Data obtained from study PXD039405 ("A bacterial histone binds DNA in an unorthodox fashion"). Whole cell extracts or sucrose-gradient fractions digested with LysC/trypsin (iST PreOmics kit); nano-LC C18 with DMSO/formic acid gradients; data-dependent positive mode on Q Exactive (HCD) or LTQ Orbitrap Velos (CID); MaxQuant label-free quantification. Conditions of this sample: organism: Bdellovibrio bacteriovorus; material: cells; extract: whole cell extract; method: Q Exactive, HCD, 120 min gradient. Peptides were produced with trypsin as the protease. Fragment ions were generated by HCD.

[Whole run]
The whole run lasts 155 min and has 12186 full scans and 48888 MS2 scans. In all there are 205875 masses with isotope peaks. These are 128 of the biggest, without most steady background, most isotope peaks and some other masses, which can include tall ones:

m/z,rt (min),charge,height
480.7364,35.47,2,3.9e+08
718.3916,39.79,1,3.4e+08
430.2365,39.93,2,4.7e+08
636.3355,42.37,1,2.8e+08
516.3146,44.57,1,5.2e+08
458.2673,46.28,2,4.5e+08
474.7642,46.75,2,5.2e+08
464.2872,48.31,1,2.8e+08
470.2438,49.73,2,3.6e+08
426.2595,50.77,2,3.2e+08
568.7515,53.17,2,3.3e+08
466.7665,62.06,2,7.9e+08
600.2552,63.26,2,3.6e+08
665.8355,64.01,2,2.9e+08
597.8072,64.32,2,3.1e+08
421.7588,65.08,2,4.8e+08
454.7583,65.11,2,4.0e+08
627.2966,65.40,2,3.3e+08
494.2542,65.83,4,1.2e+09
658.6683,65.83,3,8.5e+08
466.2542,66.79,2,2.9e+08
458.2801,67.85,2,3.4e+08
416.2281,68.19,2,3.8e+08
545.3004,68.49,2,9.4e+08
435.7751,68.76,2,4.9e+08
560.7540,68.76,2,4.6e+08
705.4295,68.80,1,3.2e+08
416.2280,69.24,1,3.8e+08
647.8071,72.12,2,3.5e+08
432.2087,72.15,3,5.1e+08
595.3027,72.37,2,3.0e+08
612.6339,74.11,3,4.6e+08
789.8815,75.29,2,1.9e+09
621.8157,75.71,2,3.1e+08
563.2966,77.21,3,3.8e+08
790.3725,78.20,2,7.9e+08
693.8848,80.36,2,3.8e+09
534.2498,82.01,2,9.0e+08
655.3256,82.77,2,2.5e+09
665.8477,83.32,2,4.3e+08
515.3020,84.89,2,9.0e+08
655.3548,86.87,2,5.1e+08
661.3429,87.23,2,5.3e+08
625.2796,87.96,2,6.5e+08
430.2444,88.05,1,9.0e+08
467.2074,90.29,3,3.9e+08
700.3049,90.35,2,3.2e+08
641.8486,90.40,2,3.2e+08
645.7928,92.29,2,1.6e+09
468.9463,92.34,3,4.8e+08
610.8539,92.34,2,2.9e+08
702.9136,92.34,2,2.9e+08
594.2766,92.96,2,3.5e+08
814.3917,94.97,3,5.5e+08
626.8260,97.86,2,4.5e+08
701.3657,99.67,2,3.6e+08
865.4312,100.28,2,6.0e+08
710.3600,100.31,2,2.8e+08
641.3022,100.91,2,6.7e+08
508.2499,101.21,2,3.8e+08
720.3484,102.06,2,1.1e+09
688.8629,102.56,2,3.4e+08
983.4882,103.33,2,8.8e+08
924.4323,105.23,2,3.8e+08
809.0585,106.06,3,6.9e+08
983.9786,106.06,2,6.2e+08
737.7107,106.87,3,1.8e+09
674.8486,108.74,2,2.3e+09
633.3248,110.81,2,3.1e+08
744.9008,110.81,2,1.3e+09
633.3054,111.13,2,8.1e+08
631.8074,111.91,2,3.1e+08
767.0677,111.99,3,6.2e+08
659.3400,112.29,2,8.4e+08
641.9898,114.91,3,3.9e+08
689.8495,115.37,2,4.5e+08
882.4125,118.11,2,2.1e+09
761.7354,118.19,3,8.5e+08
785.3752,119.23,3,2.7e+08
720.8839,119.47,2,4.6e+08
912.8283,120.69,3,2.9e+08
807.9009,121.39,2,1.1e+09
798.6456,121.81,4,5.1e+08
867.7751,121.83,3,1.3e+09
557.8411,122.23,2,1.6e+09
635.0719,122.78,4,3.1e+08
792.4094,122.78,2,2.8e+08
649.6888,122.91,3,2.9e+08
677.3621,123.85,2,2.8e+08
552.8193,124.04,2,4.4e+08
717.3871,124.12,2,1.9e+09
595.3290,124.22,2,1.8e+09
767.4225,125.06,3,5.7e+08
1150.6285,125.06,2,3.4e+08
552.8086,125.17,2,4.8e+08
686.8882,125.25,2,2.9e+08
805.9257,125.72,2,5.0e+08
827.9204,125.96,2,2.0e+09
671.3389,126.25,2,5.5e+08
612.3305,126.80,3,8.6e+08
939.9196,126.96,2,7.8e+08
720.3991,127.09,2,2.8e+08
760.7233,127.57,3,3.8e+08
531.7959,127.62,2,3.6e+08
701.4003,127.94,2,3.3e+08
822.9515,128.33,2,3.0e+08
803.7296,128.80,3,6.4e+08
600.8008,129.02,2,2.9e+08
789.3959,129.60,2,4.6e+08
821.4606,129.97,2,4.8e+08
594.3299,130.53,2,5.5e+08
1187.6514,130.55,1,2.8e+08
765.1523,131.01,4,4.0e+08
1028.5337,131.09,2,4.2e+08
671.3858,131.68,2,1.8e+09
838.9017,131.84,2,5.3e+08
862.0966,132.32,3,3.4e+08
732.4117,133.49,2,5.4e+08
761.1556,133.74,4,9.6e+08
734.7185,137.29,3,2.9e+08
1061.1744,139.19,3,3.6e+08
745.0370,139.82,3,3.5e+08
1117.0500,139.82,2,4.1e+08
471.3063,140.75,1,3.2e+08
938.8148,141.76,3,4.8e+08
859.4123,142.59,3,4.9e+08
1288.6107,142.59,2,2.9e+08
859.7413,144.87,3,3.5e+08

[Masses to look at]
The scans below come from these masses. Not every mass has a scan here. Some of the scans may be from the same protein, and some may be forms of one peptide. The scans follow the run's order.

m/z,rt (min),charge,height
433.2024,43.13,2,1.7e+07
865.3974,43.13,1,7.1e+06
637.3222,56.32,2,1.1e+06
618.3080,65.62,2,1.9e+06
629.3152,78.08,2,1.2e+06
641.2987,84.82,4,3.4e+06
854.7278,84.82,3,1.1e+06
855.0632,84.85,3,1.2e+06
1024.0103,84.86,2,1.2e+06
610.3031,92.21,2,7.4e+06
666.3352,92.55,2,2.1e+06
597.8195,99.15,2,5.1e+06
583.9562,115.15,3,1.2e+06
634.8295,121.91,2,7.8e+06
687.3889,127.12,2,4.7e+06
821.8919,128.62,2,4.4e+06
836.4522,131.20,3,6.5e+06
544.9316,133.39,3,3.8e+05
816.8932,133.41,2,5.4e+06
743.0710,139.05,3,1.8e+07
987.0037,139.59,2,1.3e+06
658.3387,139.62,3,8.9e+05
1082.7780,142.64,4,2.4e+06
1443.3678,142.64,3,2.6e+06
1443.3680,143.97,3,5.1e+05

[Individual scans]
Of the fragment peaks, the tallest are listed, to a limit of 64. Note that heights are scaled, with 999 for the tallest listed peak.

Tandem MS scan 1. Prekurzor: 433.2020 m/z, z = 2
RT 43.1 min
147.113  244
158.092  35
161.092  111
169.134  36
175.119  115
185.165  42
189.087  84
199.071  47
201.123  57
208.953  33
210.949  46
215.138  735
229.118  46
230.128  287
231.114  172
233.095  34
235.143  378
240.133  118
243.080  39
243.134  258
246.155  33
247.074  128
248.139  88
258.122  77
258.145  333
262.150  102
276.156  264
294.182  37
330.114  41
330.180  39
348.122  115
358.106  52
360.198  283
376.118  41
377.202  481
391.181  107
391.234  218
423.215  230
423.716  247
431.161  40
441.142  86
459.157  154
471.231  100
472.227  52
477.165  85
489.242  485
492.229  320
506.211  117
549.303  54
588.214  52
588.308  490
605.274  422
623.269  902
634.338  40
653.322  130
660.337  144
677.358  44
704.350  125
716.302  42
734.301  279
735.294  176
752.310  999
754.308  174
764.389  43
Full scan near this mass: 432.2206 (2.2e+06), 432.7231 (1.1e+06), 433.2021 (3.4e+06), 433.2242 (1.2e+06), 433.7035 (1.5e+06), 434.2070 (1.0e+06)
Fragment assignments: y1 147.113; y2 276.156; y3 377.202; y4 492.229; y5 623.269; y6 752.310; b2 243.134; y2-H2O 258.145; y6-H2O 734.301; a2 215.138; internal MD 247.074; internal MDT-H2O 330.114; internal MDT 348.122; internal EMD-H2O 358.106; internal EMD 376.118; internal EMDT 477.165
Best hit: IEMDTEK
Estimated probability: 99%

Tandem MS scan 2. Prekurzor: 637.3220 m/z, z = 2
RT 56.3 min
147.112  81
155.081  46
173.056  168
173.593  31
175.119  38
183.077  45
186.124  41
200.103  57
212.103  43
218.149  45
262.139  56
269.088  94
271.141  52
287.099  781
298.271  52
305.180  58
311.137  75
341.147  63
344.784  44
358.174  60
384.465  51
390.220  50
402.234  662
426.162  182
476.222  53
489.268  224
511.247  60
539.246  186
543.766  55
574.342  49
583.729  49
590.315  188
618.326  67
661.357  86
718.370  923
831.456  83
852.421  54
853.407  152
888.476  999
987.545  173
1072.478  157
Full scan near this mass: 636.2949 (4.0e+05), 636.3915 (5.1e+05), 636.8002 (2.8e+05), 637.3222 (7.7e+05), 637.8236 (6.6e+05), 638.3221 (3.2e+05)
Fragment assignments: y1 147.112; y2 218.149; y3 305.180; y4 402.234; y5 489.268; y6 590.315; y7 661.357; y8 718.370; y9 831.456; y10 888.476; y11 987.545; b2 173.056; b3 287.099; b3-H2O 269.088; b5-NH3 426.162; b6-NH3 539.246; internal GNV 271.141
Best hit: DGNVGIGATSPSAK
Estimated probability: 99%

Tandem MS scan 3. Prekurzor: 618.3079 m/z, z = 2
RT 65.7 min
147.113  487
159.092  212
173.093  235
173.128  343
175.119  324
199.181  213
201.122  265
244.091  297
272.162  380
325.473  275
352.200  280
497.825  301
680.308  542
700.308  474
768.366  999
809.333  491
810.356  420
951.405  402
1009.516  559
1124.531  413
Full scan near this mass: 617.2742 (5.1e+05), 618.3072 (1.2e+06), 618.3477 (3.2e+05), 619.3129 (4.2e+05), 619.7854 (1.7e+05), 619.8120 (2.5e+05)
Fragment assignments: nothing assigned
Best hit: not identified

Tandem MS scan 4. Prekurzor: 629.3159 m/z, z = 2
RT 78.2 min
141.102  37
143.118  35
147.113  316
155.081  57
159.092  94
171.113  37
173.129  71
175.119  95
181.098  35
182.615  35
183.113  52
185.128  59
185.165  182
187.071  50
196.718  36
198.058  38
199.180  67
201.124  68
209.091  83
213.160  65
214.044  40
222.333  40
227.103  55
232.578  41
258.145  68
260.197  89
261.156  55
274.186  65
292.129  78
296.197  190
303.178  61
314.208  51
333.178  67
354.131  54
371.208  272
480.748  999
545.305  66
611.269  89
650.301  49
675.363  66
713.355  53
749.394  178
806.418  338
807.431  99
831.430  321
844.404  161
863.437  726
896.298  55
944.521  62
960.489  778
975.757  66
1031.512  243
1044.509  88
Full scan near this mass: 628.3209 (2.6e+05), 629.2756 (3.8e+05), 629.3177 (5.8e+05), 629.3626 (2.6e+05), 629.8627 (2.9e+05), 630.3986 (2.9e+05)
Fragment assignments: y1 175.119; y2 303.178; y4 545.305; y6 749.394; y7 806.418; y8 863.437; y9 960.489; y9^2 480.748; b2 227.103; b2-H2O 209.091; internal PG 155.081
Best hit: EPAPGGGFELQR
Estimated probability: 99%

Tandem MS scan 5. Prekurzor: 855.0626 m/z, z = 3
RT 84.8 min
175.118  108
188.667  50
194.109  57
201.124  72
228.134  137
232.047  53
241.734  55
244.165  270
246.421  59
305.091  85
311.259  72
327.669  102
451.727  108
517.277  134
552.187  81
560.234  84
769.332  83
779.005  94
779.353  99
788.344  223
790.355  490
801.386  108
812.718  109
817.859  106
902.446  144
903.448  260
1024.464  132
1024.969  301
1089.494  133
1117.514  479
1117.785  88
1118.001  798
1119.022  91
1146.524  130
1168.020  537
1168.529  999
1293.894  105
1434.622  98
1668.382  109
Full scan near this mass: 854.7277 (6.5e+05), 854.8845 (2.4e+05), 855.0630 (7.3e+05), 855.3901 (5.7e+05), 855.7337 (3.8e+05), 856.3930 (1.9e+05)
Fragment assignments: y1 175.118; y4 517.277; y5^2 327.669; y6 801.386; y7 902.446; y7^2 451.727; y17^2 1024.464; y19^2 1117.514; y20^2 1168.020; b3 228.134; y7 13C 903.448; y17^2 13C 1024.969; y20^2 13C 1168.529
Best hit: GAVTGETEDRIESEADTFHENVR picked at isotope +1
Estimated probability: 90%

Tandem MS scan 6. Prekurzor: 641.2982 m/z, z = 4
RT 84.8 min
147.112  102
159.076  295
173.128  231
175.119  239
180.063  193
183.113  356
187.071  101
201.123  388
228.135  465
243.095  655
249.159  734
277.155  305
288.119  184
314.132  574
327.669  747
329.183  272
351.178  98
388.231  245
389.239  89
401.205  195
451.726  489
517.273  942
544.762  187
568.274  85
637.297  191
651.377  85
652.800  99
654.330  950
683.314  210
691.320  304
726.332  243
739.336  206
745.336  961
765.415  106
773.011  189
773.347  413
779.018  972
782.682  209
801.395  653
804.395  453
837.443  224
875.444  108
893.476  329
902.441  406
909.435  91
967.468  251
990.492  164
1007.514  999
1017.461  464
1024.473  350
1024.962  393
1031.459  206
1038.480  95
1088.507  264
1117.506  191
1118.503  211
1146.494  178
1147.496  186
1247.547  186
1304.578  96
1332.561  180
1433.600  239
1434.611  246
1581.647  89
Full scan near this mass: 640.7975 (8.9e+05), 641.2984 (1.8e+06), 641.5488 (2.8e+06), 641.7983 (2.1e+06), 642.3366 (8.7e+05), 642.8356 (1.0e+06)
Fragment assignments: y1 175.119; y3 388.231; y4 517.273; y5 654.330; y5^2 327.669; y6 801.395; y6^2 401.205; y7 902.441; y7^2 451.726; y8 1017.461; y9 1088.507; y9^2 544.762; y11 1304.578; y11^2 652.800; y14^3 568.274; y15^2 909.435; y17^2 1024.473; y17^3 683.314; y18^3 726.332; y19^2 1117.506; y20^3 779.018; b3 228.135; b4 329.183; b8 745.336; b15^2 773.347; y5-NH3 637.297; internal TG 159.076; internal VT-CO 173.128; internal VT-H2O 183.113; internal GE 187.071; internal VT 201.123; internal TGE 288.119
Best hit: GAVTGETEDRIESEADTFHENVR
Estimated probability: 99%

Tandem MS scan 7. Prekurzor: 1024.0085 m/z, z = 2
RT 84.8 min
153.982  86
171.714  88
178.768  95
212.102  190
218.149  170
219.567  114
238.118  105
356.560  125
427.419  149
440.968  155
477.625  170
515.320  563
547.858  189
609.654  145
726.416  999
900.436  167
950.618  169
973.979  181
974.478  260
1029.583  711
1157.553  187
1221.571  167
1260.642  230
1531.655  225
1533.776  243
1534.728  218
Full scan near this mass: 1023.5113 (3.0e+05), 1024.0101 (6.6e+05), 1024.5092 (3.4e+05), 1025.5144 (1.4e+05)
Fragment assignments: y2 218.149; y5 515.320; y7 726.416; y12 1260.642; y15 1533.776; y20^2 973.979; b13 1157.553; internal PN 212.102; y20^2 13C 974.478
Best hit: VPTGSATGDLSGNYPNPTVAK picked at isotope +1
Estimated probability: 90%

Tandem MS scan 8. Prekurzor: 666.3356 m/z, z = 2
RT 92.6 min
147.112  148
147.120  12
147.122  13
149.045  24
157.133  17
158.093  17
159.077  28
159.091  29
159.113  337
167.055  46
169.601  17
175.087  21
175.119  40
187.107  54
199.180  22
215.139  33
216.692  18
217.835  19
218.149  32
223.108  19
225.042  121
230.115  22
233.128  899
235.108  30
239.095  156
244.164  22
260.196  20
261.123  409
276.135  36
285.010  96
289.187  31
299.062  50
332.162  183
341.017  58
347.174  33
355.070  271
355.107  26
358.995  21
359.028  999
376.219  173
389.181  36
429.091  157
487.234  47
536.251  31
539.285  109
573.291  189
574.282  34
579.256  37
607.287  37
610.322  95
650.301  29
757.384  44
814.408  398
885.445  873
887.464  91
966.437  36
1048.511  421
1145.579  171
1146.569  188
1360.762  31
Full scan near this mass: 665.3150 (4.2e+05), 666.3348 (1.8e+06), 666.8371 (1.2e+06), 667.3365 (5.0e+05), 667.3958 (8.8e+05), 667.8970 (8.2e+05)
Fragment assignments: y1 147.112; y2 218.149; y3 289.187; y4 376.219; y5 539.285; y6 610.322; y7 757.384; y8 814.408; y9 885.445; y10 1048.511; y11^2 573.291; b2 187.107; a2 159.113; internal SA 159.077; internal SAA 230.115; internal PY-CO 233.128; internal YA 235.108; internal PY 261.123; internal AGF 276.135; internal PYA 332.162; internal AGFA 347.174; internal PYAG 389.181; internal PYAGF 536.251; internal PYAGFA 607.287
Best hit: SVPYAGFAYSAAK
Estimated probability: 99%

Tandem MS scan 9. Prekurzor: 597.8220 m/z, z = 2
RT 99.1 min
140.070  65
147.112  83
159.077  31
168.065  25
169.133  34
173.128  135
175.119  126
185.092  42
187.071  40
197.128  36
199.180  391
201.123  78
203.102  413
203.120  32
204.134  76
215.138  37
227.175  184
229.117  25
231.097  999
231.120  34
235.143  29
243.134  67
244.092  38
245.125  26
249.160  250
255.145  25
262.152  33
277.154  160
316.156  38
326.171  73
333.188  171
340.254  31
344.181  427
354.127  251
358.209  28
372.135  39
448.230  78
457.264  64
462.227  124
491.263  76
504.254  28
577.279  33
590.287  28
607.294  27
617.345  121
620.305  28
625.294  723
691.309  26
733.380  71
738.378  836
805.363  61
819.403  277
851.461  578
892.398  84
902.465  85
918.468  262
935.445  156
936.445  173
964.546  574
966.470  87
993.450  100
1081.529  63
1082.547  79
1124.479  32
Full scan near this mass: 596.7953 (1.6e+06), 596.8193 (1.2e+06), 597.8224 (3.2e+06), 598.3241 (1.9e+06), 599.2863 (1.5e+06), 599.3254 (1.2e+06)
Fragment assignments: y1 175.119; y2 262.152; y3 333.188; y4 462.227; y5 625.294; y6 738.378; y7 851.461; y8 964.546; b2 231.097; b3 344.181; b4 457.264; y2-NH3 245.125; b3-H2O 326.171; a2 203.102; internal AS 159.077; internal LL-CO 199.180; internal EL-CO 215.138; internal LL 227.175; internal EL 243.134; internal LY-CO 249.160; internal LY 277.154
Best hit: TELLLYEASR
Estimated probability: 99%

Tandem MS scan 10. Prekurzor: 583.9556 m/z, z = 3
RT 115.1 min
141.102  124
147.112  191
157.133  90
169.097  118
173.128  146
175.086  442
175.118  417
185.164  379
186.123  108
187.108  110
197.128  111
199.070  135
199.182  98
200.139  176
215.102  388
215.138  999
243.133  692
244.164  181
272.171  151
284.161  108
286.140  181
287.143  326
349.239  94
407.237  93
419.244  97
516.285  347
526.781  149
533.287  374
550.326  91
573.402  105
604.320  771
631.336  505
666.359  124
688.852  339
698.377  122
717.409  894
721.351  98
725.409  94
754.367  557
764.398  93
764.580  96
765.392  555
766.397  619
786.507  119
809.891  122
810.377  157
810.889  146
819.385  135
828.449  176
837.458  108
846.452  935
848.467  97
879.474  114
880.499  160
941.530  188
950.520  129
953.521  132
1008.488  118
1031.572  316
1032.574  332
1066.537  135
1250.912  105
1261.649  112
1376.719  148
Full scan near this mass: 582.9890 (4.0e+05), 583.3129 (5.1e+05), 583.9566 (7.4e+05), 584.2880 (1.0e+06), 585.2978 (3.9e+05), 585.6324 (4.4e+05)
Against scan 1, the neutral mass is about 884.46 Da heavier. Shared peaks include scan 1's b2. Shifted by that mass: scan 1's y1 to 1031.572 (y8 here), y3 to 1261.649 (y10 here).
Fragment assignments: y1 175.118; y3 419.244; y4 533.287; y5 604.320; y6 717.409; y7 846.452; y8 1031.572; y8^2 516.285; y10 1261.649; y10^2 631.336; y11^2 688.852; y12^2 754.367; b2 243.133; y7-H2O 828.449; y13-H2O^2 809.891; y13-NH3^2 810.377; a2 215.138; y8 13C 1032.574
Best hit: IEMDTEK(+57.02)ELANLMR
Estimated probability: 90%

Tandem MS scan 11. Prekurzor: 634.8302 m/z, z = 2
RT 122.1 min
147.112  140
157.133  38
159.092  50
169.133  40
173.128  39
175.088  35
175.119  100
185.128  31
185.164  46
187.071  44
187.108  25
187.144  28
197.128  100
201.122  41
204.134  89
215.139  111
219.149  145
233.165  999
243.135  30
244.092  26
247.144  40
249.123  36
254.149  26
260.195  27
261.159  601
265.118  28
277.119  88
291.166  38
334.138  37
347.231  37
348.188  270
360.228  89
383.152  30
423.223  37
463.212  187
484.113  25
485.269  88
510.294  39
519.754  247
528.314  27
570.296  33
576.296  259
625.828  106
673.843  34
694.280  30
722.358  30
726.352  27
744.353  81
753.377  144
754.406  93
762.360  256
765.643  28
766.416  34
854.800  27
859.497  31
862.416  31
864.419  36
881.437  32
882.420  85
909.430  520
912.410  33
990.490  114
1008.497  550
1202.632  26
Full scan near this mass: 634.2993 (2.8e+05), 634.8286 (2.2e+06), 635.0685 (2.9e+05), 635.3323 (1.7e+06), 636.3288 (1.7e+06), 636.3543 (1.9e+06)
Fragment assignments: y1 147.112; y2 204.134; y3 291.166; y4 348.188; y5 463.212; y6 576.296; y8 762.360; y9 909.430; y10 1008.497; b2 261.159; b3 360.228; y2-NH3 187.108; y8-H2O 744.353; y10-H2O 990.490; a2 233.165; prec-H2O^2 625.828; internal EG 187.071; internal VF-CO 219.149; internal VF 247.144; internal FE-CO 249.123; internal FE 277.119; internal FEG 334.138
Best hit: FIVFEGLDGSGK
Estimated probability: 90%
Alternative assignments: FLVFEGLDGSGK - 10%

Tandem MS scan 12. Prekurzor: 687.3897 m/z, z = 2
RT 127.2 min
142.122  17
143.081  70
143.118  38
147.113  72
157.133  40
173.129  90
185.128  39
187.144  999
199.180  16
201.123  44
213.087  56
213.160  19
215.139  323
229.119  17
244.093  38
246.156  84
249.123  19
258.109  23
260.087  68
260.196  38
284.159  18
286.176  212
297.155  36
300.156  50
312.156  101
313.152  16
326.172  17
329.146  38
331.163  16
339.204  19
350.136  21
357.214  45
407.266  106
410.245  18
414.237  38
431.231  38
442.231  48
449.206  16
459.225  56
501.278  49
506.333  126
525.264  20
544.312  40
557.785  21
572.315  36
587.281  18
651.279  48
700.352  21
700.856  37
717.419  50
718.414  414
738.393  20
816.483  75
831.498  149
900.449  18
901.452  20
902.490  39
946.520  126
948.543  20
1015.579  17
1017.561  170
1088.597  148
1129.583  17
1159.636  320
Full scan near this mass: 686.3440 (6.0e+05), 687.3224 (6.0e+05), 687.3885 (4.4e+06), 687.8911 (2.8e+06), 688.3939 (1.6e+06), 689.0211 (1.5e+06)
Fragment assignments: y1 147.113; y2 260.196; y3 407.266; y4 506.333; y6 718.414; y7 831.498; y8 946.520; y9 1017.561; y10 1088.597; y11 1159.636; b2 215.139; b3 286.176; b4 357.214; b4-H2O 339.204; b6-H2O 525.264; a2 187.144; internal AA 143.081; internal IA-CO 157.133; internal IA 185.128; internal DL-CO 201.123; internal PD 213.087; internal DL 229.119; internal AAD 258.109; internal ADL 300.156; internal PDV 312.156; internal DLP 326.172; internal AAAD 329.146; internal PDVF 459.225
Best hit: TIAAADLPDVFLK
Estimated probability: 99%

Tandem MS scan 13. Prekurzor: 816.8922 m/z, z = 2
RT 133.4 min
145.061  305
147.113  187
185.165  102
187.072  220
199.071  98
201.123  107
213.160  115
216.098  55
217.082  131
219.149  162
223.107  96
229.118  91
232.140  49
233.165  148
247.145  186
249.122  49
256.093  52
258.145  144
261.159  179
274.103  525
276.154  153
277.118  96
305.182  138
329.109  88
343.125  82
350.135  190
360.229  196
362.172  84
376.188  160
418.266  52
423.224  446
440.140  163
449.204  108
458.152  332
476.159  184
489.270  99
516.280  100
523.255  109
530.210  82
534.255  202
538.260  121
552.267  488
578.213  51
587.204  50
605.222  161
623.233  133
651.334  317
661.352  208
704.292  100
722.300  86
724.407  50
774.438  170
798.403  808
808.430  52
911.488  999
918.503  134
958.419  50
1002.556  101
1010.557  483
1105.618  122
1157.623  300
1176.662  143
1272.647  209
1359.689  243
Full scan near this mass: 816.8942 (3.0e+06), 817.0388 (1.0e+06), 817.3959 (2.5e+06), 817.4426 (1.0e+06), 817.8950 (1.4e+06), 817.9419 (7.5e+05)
Fragment assignments: y1 147.113; y2 276.154; y3 423.224; y4 552.267; y5 651.334; y6 798.403; y7 911.488; y8 1010.557; y9 1157.623; y10 1272.647; y11 1359.689; b2 145.061; b3 274.103; b5 476.159; b6 623.233; b7 722.300; y2-H2O 258.145; y4-H2O 534.255; b3-H2O 256.093; b4-H2O 343.125; b5-H2O 458.152; b6-H2O 605.222; b7-H2O 704.292; internal VI-CO 185.165; internal GE 187.072; internal ES-H2O 199.071; internal VE-CO 201.123; internal VI 213.160; internal ES 217.082; internal FV-CO 219.149; internal VE 229.118; internal IF-CO 233.165; internal FV 247.145; internal EF-CO 249.122; internal IF 261.159; internal EF 277.118; internal SDF 350.135; internal FVI 360.229; internal DFV 362.172; internal FVE 376.188; internal SDFV 449.204; internal IFVE 489.270; internal FVEF 523.255
Best hit: SGESDFVIFVEFEK
Estimated probability: 99%

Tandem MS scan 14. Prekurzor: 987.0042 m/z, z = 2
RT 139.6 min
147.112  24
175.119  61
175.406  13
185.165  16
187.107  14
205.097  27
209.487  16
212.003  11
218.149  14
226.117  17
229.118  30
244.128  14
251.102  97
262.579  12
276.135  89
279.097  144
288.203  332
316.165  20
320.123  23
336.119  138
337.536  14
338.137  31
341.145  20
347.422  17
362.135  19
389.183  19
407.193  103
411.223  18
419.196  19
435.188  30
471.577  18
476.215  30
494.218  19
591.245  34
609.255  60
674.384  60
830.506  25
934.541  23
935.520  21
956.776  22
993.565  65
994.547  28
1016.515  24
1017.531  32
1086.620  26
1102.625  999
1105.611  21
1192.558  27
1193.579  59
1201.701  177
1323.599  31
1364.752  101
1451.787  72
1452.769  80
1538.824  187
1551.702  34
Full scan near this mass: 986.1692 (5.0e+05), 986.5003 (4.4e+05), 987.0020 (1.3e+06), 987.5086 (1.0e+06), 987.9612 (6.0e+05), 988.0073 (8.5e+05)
Fragment assignments: y1 175.119; y2 288.203; y6 674.384; y8 934.541; y10 1102.625; y11 1201.701; y12 1364.752; y13 1451.787; y14 1538.824; b2 279.097; b3 336.119; b4 435.188; b6 609.255; b6-H2O 591.245; a2 251.102; a4 407.193; internal VS 187.107; internal GVS-H2O 226.117; internal DI 229.118; internal GVS 244.128; internal PAF 316.165; internal SSY-H2O 320.123; internal SSY 338.137
Best hit: YDGVSSYVPAFLSLADIR
Estimated probability: 99%

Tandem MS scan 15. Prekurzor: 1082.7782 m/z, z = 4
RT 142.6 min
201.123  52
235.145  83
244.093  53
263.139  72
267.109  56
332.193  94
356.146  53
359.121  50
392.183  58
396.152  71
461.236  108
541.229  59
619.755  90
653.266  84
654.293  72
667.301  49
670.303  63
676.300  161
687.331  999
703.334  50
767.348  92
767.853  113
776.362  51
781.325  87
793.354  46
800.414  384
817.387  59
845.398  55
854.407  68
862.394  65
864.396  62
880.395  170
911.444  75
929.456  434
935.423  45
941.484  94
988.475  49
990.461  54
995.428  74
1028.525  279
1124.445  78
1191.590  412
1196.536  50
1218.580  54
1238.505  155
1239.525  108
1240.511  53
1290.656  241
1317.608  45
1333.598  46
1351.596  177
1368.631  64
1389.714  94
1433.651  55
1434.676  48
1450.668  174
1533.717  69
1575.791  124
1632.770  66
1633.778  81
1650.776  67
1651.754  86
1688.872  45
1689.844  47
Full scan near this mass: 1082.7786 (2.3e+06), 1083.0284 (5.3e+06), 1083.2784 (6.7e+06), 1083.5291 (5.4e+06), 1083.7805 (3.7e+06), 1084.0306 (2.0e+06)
Fragment assignments: y3 332.193; y4 461.236; y6 687.331; y7 800.414; y8 929.456; y9 1028.525; y10 1191.590; y11 1290.656; y12 1389.714; y14 1575.791; y15 1688.872; b2 267.109; b3 396.152; b5 653.266; b6 781.325; b7 880.395; b8 995.428; b10 1238.505; b10^2 619.755; b11 1351.596; b11^2 676.300; b12 1450.668; b13^2 776.362; b14 1650.776; b15^2 854.407; y6-NH3 670.303; y8-H2O 911.444; b11-H2O^2 667.301; b13-H2O^2 767.348; b14-H2O 1632.770; b14-NH3^2 817.387; b15-H2O^2 845.398; b24-NH3^2 1368.631; internal VT 201.123; internal VY-CO 235.145; internal EN 244.093; internal VY 263.139; internal PEE 356.146; internal DEN 359.121; internal YVE 392.183; internal PEEGQ 541.229; b13-H2O^2 13C 767.853; b14-H2O 13C 1633.778
Best hit: EHEWAQVDENIVTVGITEFAQDQLGEVVYVELPEEGQK
Estimated probability: 99%

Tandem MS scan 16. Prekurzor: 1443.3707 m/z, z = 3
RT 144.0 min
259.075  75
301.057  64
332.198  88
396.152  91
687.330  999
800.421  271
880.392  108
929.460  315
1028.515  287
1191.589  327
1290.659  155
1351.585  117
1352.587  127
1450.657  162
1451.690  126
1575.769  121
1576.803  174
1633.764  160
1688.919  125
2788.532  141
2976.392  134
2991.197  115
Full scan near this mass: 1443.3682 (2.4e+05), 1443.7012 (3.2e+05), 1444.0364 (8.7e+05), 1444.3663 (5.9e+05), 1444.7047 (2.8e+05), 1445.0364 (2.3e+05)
Same neutral mass as scan 15, at another charge. Recurring here: that scan's y3, y6, y7, y8, y9, y10, y11 and y14.
Fragment assignments: y3 332.198; y6 687.330; y7 800.421; y8 929.460; y9 1028.515; y10 1191.589; y11 1290.659; y14 1575.769; b3 396.152; b7 880.392; b11 1351.585; b12 1450.657; b14-NH3 1633.764; b11 13C 1352.587
Best hit: EHEWAQVDENIVTVGITEFAQDQLGEVVYVELPEEGQK
Estimated probability: 90%

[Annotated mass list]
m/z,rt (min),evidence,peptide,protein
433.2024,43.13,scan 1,IEMDTEK,gcvH
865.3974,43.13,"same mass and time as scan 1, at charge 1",IEMDTEK,gcvH
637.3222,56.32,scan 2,DGNVGIGATSPSAK,Cell wall surface anchor family protein (Q6MPH0)
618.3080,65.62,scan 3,unknown,-
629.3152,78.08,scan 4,EPAPGGGFELQR,Zinc ribbon domain-containing protein (Q6MIE4)
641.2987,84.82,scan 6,GAVTGETEDRIESEADTFHENVR,tmk
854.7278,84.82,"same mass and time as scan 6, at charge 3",GAVTGETEDRIESEADTFHENVR,tmk
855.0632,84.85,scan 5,GAVTGETEDRIESEADTFHENVR picked at isotope +1,tmk
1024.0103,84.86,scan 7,VPTGSATGDLSGNYPNPTVAK picked at isotope +1,Cell wall surface anchor family protein (Q6MPH0)
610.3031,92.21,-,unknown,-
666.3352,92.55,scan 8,SVPYAGFAYSAAK,Cell wall surface anchor family protein (Q6MPH0)
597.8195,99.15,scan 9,TELLLYEASR,tmk
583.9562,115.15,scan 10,IEMDTEK(+57.02)ELANLMR,gcvH
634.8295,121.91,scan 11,FIVFEGLDGSGK,tmk
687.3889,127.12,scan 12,TIAAADLPDVFLK,Cell wall surface anchor family protein (Q6MPH0)
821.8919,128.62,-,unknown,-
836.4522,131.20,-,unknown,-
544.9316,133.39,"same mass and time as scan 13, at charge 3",SGESDFVIFVEFEK,Zinc ribbon domain-containing protein (Q6MIE4)
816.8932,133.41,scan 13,SGESDFVIFVEFEK,Zinc ribbon domain-containing protein (Q6MIE4)
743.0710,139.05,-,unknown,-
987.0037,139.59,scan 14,YDGVSSYVPAFLSLADIR,Cell wall surface anchor family protein (Q6MPH0)
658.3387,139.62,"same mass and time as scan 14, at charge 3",YDGVSSYVPAFLSLADIR,Cell wall surface anchor family protein (Q6MPH0)
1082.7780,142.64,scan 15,EHEWAQVDENIVTVGITEFAQDQLGEVVYVELPEEGQK,gcvH
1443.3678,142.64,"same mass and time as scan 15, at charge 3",EHEWAQVDENIVTVGITEFAQDQLGEVVYVELPEEGQK,gcvH
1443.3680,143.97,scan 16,EHEWAQVDENIVTVGITEFAQDQLGEVVYVELPEEGQK,gcvH

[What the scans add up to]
- Scans 1, 10, 15 and 16: 3 peptides of Glycine cleavage system H protein (gcvH, A0A1Z3NBC6). These scans cover residues 14-51 and 105-118 of its 129 residues.
- Scans 2, 7, 8, 12 and 14: 5 peptides of Cell wall surface anchor family protein (Bd0884, Q6MPH0). These scans cover residues 146-158, 247-267, 454-471, 536-548 and 582-595 of its 1148 residues.
- Scans 4 and 13: 2 peptides of Zinc ribbon domain-containing protein (Bd3217, Q6MIE4). These scans cover residues 266-277 and 327-340 of its 342 residues.
- Scans 5, 6, 9 and 11: 3 peptides of Thymidylate kinase (tmk, Q6MP28). These scans cover residues 7-18, 67-76 and 152-174 of its 214 residues.